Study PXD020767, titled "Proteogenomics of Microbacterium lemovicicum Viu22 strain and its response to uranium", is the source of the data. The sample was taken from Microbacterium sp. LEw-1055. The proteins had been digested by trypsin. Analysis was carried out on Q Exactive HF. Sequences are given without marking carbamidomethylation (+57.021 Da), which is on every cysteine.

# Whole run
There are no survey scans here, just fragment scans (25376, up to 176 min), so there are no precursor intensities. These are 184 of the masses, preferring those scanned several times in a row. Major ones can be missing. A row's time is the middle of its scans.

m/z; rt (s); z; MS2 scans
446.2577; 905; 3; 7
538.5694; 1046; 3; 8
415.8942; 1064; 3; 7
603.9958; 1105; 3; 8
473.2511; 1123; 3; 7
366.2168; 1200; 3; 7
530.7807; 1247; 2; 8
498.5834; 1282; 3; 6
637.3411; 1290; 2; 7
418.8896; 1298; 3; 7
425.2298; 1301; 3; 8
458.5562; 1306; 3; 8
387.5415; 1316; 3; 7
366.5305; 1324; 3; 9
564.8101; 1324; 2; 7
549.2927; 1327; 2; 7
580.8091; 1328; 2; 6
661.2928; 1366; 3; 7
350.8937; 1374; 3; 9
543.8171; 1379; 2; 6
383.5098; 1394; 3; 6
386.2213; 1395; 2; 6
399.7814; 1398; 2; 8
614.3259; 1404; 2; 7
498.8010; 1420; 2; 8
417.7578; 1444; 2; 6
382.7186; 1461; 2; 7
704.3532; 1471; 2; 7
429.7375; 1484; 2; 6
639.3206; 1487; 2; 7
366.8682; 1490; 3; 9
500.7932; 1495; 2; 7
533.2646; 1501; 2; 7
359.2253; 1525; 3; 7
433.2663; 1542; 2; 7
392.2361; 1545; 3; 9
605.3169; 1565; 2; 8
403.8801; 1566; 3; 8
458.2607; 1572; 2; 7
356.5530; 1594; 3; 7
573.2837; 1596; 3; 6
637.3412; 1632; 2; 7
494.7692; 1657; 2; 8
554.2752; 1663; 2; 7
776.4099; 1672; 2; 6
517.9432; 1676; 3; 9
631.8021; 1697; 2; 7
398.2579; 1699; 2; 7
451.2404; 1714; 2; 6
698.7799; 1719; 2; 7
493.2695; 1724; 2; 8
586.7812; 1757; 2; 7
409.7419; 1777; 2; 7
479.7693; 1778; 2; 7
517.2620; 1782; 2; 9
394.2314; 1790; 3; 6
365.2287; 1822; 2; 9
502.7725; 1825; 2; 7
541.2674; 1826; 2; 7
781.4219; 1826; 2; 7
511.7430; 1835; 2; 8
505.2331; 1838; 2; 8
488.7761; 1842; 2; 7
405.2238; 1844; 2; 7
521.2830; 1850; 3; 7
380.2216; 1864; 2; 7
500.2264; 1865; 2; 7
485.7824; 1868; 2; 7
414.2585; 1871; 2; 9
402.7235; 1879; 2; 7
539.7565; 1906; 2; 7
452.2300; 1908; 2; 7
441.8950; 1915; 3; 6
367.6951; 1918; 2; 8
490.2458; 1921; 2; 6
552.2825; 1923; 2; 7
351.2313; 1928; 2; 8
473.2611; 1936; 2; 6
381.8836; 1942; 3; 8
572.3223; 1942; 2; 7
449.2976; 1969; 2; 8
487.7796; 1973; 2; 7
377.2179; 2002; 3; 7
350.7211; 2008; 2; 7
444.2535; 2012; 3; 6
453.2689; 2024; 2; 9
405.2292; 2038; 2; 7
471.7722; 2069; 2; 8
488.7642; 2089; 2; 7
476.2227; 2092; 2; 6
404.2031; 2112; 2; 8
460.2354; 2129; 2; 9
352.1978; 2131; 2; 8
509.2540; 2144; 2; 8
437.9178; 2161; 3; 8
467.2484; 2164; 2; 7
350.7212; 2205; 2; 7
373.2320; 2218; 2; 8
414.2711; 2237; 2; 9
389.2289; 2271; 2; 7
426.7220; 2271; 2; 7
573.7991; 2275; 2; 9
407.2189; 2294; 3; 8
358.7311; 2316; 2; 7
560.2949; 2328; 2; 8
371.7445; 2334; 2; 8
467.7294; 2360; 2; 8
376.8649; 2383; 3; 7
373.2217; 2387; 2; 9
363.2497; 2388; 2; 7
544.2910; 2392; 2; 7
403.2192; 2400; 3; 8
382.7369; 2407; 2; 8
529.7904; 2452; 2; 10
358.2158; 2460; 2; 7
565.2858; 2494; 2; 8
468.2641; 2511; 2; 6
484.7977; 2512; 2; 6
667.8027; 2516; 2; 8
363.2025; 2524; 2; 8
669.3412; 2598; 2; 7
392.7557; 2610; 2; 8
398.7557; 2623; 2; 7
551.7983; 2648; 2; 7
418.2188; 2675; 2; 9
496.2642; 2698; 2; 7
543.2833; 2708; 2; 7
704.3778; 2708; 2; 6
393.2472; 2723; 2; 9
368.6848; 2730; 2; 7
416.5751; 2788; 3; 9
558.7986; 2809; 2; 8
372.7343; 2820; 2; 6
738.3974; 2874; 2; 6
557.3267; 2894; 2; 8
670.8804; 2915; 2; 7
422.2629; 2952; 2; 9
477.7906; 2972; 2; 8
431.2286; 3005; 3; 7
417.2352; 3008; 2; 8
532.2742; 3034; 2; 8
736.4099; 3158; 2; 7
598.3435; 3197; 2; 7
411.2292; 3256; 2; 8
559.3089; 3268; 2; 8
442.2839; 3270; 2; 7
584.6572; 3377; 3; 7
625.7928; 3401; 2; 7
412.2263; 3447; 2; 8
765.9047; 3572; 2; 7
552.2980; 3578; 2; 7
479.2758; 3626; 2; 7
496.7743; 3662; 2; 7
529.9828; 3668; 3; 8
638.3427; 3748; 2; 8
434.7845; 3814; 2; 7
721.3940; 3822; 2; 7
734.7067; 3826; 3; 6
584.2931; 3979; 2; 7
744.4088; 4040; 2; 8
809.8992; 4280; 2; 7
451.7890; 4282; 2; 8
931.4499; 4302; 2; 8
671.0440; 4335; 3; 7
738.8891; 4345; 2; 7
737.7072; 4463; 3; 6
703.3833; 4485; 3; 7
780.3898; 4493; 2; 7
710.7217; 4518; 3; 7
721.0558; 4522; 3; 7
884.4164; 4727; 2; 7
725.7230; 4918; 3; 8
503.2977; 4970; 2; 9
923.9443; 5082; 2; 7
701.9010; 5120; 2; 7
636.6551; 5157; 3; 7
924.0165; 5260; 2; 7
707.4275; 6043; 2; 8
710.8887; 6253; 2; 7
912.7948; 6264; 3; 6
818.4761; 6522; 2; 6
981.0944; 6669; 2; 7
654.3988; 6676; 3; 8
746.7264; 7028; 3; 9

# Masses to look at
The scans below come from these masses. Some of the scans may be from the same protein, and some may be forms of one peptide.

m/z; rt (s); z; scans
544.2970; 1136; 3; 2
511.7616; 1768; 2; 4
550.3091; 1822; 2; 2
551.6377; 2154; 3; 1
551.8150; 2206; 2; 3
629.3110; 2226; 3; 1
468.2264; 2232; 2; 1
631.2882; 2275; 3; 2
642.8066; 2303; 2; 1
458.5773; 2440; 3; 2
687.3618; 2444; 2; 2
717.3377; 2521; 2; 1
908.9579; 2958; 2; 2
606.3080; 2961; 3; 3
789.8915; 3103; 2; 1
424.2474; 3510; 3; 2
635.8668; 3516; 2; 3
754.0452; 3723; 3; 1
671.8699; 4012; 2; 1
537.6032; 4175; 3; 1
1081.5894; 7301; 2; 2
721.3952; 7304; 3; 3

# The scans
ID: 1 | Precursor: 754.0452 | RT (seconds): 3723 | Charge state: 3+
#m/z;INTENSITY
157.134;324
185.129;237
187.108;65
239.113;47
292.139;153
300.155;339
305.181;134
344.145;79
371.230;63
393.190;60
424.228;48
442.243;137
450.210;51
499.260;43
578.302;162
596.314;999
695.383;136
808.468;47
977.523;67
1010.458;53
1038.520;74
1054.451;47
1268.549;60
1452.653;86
Assigned peaks: 157.134 (a2), 185.129 (b2), 187.108 (y2-NH3), 239.113 (internal-HT), 292.139 (internal-PGH), 300.155 (b3), 305.181 (y3), 344.145 (internal-IDD), 393.190 (internal-PGHT), 424.228 (y4-H2O), 442.243 (y4), 450.210 (internal-PGHTG), 499.260 (y5), 578.302 (y6-H2O), 596.314 (y6), 695.383 (y7), 808.468 (y8), 1010.458 (b11), 1038.520 (y10), 1452.653 (b15)
Call: LADVADSHGGSVIDDIVPGHTGK (0.90)

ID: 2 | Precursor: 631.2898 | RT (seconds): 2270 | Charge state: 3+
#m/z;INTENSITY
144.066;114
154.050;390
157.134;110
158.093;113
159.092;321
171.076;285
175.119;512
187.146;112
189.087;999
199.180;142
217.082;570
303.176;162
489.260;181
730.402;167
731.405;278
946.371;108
Assigned peaks: 158.093 (y1-NH3), 159.092 (immonium W), 175.119 (y1), 189.087 (a2), 217.082 (b2), 303.176 (y3), 489.260 (y4), 730.402 (y7)
Call: SEETNDRTNDGALWGAR (0.90)

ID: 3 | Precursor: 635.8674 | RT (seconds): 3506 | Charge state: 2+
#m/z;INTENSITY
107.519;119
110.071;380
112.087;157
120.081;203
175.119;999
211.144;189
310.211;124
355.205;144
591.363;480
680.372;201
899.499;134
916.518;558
Assigned peaks: 112.087 (immonium R-NH3), 120.081 (immonium F), 175.119 (y1), 211.144 (internal-PL), 355.205 (b3), 591.363 (y5), 680.372 (b6), 899.499 (y8-NH3), 916.518 (y8)
Call: TPRPLDAFVVR (0.90)

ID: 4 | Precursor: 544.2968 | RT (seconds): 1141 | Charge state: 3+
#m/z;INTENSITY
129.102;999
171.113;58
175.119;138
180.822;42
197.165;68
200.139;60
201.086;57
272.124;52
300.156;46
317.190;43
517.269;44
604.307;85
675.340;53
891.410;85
Assigned peaks: 175.119 (y1), 272.124 (internal-AEA), 300.156 (internal-VAE), 317.190 (y3), 517.269 (y5), 604.307 (y6), 675.340 (y7), 891.410 (y9)
Call: KIVAEAKDTASAEAAR (0.90)

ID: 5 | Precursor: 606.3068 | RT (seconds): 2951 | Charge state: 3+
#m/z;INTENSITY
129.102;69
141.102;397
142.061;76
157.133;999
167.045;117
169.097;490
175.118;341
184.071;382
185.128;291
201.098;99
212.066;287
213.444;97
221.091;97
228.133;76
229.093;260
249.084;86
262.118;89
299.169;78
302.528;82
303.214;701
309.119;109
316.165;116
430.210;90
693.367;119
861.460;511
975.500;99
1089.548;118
Assigned peaks: 141.102 (internal-PA-CO), 157.133 (a2), 169.097 (internal-PA), 175.118 (y1), 185.128 (b2), 201.098 (internal-NN-CO), 228.133 (internal-LN), 229.093 (internal-NN), 262.118 (internal-FN), 299.169 (b3), 303.214 (y2), 316.165 (internal-PAF), 430.210 (internal-NPAF), 693.367 (y5), 861.460 (y7), 975.500 (y8), 1089.548 (y9)
Call: ALNNPAFNNPAFQDKR (0.99)

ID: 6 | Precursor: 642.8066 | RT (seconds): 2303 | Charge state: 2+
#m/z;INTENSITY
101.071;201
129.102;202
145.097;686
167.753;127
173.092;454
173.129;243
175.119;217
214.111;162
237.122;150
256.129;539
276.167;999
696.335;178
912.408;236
Assigned peaks: 145.097 (a2), 173.092 (b2), 175.119 (y1), 256.129 (b3-H2O), 276.167 (y2), 696.335 (y6), 912.408 (y8)
Call: TATVTDASFDTR (0.90)

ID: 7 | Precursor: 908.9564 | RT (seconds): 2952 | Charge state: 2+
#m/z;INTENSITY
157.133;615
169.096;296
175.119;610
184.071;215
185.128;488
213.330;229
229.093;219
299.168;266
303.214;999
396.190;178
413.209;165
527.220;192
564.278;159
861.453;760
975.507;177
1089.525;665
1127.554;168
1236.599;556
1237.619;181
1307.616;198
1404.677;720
Same neutral mass as scan 5, in a different charge state and at about the same time. Recurring here: scan 5's b2, b3, y1, y2, y7, y8 and y9.
Assigned peaks: 157.133 (a2), 169.096 (internal-PA), 175.119 (y1), 185.128 (b2), 229.093 (internal-NN), 299.168 (b3), 303.214 (y2), 396.190 (b4-NH3), 413.209 (b4), 564.278 (b6-NH3), 861.453 (y7), 975.507 (y8), 1089.525 (y9), 1236.599 (y10), 1307.616 (y11), 1404.677 (y12)
Call: ALNNPAFNNPAFQDKR (0.99)

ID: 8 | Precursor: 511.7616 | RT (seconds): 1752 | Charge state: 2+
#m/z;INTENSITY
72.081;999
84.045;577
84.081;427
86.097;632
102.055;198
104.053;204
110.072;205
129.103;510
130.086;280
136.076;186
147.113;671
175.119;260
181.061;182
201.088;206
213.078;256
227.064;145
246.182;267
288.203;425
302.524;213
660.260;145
Assigned peaks: nothing assigned
Call: no confident match

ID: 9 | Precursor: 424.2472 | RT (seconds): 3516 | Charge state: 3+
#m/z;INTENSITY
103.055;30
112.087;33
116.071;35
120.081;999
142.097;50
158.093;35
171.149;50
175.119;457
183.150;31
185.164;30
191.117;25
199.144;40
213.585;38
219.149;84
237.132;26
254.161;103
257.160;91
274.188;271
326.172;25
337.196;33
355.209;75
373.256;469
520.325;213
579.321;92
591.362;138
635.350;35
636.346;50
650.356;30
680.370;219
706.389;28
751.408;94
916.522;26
Same neutral mass as scan 3, in a different charge state and at about the same time. Recurring here: that scan's b3, b6, y1, y5 and y8.
Assigned peaks: 112.087 (immonium R-NH3), 120.081 (immonium F), 158.093 (y1-NH3), 171.149 (internal-VV-CO), 175.119 (y1), 199.144 (internal-VV), 254.161 (internal-PR), 257.160 (y2-NH3), 274.188 (y2), 326.172 (internal-PLD), 337.196 (b3-H2O), 355.209 (b3), 373.256 (y3), 520.325 (y4), 579.321 (internal-PRPLD), 591.362 (y5), 680.370 (b6), 706.389 (y6), 751.408 (b7), 916.522 (y8)
Call: TPRPLDAFVVR (0.99)

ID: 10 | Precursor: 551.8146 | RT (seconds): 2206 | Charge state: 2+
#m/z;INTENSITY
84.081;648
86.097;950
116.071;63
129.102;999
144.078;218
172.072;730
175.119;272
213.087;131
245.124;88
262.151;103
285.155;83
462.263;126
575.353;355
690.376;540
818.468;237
Assigned peaks: 84.081 (immonium K-NH3), 86.097 (immonium L/I), 144.078 (a2), 172.072 (b2), 175.119 (y1), 245.124 (y2-NH3), 262.151 (y2), 285.155 (b3), 462.263 (y4), 575.353 (y5), 690.376 (y6), 818.468 (y7)
Call: NGLKDLSISR (0.99)
Source protein: Methionine--tRNA ligase (metG, A0A147EYG1, Microbacterium testaceum)

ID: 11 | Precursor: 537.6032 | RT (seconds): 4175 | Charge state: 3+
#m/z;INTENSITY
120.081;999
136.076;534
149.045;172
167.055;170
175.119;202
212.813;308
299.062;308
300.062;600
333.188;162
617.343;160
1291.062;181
Assigned peaks: 120.081 (immonium F), 136.076 (immonium Y), 175.119 (y1), 333.188 (y3), 617.343 (y6)
Call: YQAELANGFGNLASR (0.60) or other (0.40)
Source protein: Methionine--tRNA ligase (metG, A0A147EYG1, Microbacterium testaceum), if the peptide is right

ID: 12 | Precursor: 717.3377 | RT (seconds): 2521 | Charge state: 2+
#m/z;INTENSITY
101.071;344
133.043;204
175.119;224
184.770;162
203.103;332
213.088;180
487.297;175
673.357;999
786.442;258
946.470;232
Assigned peaks: 101.071 (immonium Q), 133.043 (immonium C(cam)), 175.119 (y1), 203.103 (a2), 213.088 (b2-H2O), 487.297 (y4), 673.357 (y6), 786.442 (y7), 946.470 (y8)
Call: TEQECLGELQAR (0.90)

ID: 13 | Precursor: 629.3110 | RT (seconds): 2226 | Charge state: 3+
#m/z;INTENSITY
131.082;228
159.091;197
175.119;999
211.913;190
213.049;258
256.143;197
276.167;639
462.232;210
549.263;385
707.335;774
Assigned peaks: 159.091 (immonium W), 175.119 (y1), 276.167 (y2), 462.232 (y4), 549.263 (y5), 707.335 (y7)
Call: SGPWVRPGENVSASGETR (0.90)

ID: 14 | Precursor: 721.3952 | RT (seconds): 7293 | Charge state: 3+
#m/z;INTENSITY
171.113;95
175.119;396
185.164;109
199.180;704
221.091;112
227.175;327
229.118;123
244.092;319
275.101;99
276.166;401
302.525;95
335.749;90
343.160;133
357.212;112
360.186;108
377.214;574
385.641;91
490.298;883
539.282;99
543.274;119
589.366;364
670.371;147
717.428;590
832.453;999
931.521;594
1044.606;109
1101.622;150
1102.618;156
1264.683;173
Assigned peaks: 171.113 (internal-AV), 175.119 (y1), 199.180 (a2), 221.091 (internal-YG), 227.175 (b2), 229.118 (internal-VE), 244.092 (internal-DQ), 276.166 (y2), 343.160 (internal-VDQ), 357.212 (internal-LSGV), 360.186 (y3-NH3), 377.214 (y3), 490.298 (y4), 589.366 (y5), 670.371 (b7), 717.428 (y6), 832.453 (y7), 931.521 (y8), 1044.606 (y9), 1101.622 (y10), 1102.618 (y10 M+1), 1264.683 (y11)
Call: ILSGVEAVEYGLVDQVLTTR (0.99)

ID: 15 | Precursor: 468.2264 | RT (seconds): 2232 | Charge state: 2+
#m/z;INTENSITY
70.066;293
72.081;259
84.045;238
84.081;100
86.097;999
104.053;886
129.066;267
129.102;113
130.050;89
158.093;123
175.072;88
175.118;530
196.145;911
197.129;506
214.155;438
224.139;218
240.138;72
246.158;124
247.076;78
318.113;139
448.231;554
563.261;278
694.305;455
Assigned peaks: 84.045 (immonium Q-NH3), 86.097 (immonium L/I), 104.053 (immonium M), 158.093 (y1-NH3), 175.118 (y1), 214.155 (a2), 224.139 (b2-H2O), 246.158 (y2), 247.076 (internal-MD), 318.113 (internal-MDA), 448.231 (y4), 563.261 (y5), 694.305 (y6)
Call: QIMDAMAR (0.99)

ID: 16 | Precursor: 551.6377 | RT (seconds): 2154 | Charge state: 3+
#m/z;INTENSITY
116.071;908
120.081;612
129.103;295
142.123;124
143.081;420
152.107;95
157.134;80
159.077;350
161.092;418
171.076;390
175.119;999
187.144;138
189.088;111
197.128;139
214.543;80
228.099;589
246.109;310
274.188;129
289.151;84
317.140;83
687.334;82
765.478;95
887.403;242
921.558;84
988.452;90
Assigned peaks: 120.081 (immonium F), 159.077 (internal-TG), 161.092 (a2), 171.076 (b2-H2O), 175.119 (y1), 189.088 (b2), 228.099 (b3-H2O), 246.109 (b3), 289.151 (a4), 317.140 (b4), 765.478 (y6-NH3), 921.558 (y8-NH3)
Call: STGAFGGHGVILPQRR (0.90)

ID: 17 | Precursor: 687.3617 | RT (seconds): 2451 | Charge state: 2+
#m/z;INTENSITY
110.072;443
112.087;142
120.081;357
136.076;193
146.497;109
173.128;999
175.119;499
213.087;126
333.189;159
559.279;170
Assigned peaks: 112.087 (immonium R-NH3), 120.081 (immonium F), 173.128 (a2), 175.119 (y1), 213.087 (internal-PD), 333.189 (y3), 559.279 (y5)
Call: TVPDFVRPESAR (0.90)
Source protein: Methionine--tRNA ligase (metG, A0A147EYG1, Microbacterium testaceum)

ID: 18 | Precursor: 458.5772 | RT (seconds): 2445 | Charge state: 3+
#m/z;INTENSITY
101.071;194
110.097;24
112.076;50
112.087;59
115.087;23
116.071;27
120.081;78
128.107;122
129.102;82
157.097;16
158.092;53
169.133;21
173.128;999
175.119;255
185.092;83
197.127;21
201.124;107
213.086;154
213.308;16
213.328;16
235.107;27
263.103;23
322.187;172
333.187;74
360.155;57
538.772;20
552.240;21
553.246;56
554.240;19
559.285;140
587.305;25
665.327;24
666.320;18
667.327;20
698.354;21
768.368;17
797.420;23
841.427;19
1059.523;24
The same neutral mass as scan 17, at another charge and at about the same time. Shared peaks include scan 17's y1, y3 and y5.
Assigned peaks: 112.087 (immonium R-NH3), 120.081 (immonium F), 158.092 (y1-NH3), 169.133 (internal-VP-CO), 173.128 (a2), 175.119 (y1), 185.092 (internal-PD-CO), 197.127 (internal-VP), 201.124 (b2), 213.086 (internal-PD), 235.107 (internal-DF-CO), 263.103 (internal-DF), 333.187 (y3), 360.155 (internal-PDF), 538.772 (y9^2), 559.285 (y5), 587.305 (y10^2), 698.354 (y6-NH3), 797.420 (b7-H2O), 1059.523 (y9-NH3)
Call: TVPDFVRPESAR (0.90)
Source protein: Methionine--tRNA ligase (metG, A0A147EYG1, Microbacterium testaceum)

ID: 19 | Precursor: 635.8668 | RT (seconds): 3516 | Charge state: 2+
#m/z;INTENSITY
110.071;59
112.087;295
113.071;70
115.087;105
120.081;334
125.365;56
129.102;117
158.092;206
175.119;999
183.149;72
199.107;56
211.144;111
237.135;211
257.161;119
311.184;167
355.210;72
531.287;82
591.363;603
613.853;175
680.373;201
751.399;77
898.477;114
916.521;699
The same neutral mass as scan 9, in a different charge state and at about the same time. Recurring here: scan 9's b3, b6, b7, y1, y5 and y8.
Assigned peaks: 112.087 (immonium R-NH3), 120.081 (immonium F), 158.092 (y1-NH3), 175.119 (y1), 183.149 (internal-PL-CO), 199.107 (b2), 211.144 (internal-PL), 257.161 (y2-NH3), 355.210 (b3), 591.363 (y5), 680.373 (b6), 751.399 (b7), 898.477 (b8), 916.521 (y8)
Call: TPRPLDAFVVR (0.99)

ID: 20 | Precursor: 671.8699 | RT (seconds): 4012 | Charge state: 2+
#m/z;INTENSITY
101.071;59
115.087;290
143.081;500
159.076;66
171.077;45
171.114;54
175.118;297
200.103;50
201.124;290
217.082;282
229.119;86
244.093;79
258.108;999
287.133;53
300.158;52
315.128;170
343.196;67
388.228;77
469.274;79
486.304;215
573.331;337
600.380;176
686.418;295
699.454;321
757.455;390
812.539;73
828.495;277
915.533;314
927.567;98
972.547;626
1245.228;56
Assigned peaks: 115.087 (a2), 143.081 (b2), 159.076 (internal-SA), 171.114 (internal-LG), 175.118 (y1), 201.124 (internal-LS), 229.119 (internal-DL), 258.108 (b3), 287.133 (internal-GSAA), 300.158 (internal-ADL), 343.196 (internal-SAAL), 469.274 (y4-NH3), 486.304 (y4), 573.331 (y5), 686.418 (y6), 757.455 (y7), 828.495 (y8), 915.533 (y9), 972.547 (y10)
Call: AADLGSAALSPLTR (0.99)

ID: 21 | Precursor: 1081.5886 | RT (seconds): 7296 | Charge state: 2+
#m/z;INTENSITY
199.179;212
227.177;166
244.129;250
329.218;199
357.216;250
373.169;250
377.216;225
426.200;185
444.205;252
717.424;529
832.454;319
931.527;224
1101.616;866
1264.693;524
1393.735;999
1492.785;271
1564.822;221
The same neutral mass as scan 14, in a different charge state and at about the same time. Shared peaks include scan 14's b2, y3, y6, y7, y8, y10 and y11.
Assigned peaks: 199.179 (a2), 227.177 (b2), 244.129 (internal-SGV), 357.216 (internal-LSGV), 377.216 (y3), 717.424 (y6), 832.454 (y7), 931.527 (y8), 1101.616 (y10), 1264.693 (y11), 1393.735 (y12), 1492.785 (y13)
Call: ILSGVEAVEYGLVDQVLTTR (0.90)

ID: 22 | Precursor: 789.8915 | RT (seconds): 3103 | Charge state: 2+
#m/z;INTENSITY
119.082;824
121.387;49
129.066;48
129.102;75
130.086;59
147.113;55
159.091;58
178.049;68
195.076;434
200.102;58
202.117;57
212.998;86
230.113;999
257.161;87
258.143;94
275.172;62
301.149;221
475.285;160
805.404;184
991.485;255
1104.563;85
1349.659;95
Assigned peaks: 129.102 (y1-H2O), 130.086 (y1-NH3), 147.113 (y1), 159.091 (immonium W), 200.102 (internal-QA), 202.117 (a2), 230.113 (b2), 257.161 (y2-H2O), 258.143 (y2-NH3), 275.172 (y2), 301.149 (b3), 475.285 (y4), 805.404 (y7), 991.485 (y8), 1104.563 (y9), 1349.659 (y12)
Call: TQASSLWNTDTVQK (0.99)

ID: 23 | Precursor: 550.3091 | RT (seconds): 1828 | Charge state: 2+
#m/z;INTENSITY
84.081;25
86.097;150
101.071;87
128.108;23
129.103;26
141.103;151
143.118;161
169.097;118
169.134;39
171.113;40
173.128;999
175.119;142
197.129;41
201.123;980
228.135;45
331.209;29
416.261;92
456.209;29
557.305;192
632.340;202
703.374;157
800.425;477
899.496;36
Assigned peaks: 141.103 (internal-PA-CO), 143.118 (internal-AV-CO), 169.097 (internal-PA), 169.134 (internal-VP-CO), 171.113 (internal-AV), 173.128 (a2), 175.119 (y1), 197.129 (internal-VP), 201.123 (b2), 416.261 (y4), 456.209 (internal-PASEA), 632.340 (y6), 703.374 (y7), 800.425 (y8), 899.496 (y9)
Call: TVVPASEAVAR (0.99)

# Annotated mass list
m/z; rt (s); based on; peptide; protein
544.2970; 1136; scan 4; KIVAEAKDTASAEAAR; -
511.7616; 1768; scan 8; not assigned; -
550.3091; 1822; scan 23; TVVPASEAVAR; -
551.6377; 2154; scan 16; STGAFGGHGVILPQRR; -
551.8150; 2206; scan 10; NGLKDLSISR; metG
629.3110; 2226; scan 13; SGPWVRPGENVSASGETR; -
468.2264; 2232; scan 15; QIMDAMAR; -
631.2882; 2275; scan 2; SEETNDRTNDGALWGAR; -
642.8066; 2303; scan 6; TATVTDASFDTR; -
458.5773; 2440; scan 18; TVPDFVRPESAR; metG
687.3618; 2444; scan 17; TVPDFVRPESAR; metG
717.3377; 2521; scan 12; TEQECLGELQAR; -
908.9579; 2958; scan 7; ALNNPAFNNPAFQDKR; -
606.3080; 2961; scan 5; ALNNPAFNNPAFQDKR; -
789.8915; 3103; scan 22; TQASSLWNTDTVQK; -
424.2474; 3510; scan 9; TPRPLDAFVVR; -
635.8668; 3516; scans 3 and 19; TPRPLDAFVVR; -
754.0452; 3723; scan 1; LADVADSHGGSVIDDIVPGHTGK; -
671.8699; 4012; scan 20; AADLGSAALSPLTR; -
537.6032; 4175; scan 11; YQAELANGFGNLASR (uncertain); metG, if the peptide is right
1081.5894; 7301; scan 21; ILSGVEAVEYGLVDQVLTTR; -
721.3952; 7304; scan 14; ILSGVEAVEYGLVDQVLTTR; -

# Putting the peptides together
- Scans 10, 17 and 18: 2 peptides of Methionine--tRNA ligase (metG, A0A147EYG1, Microbacterium testaceum). These scans cover residues 187-198 and 207-216 of its 524 residues. Scan 11 may belong here too.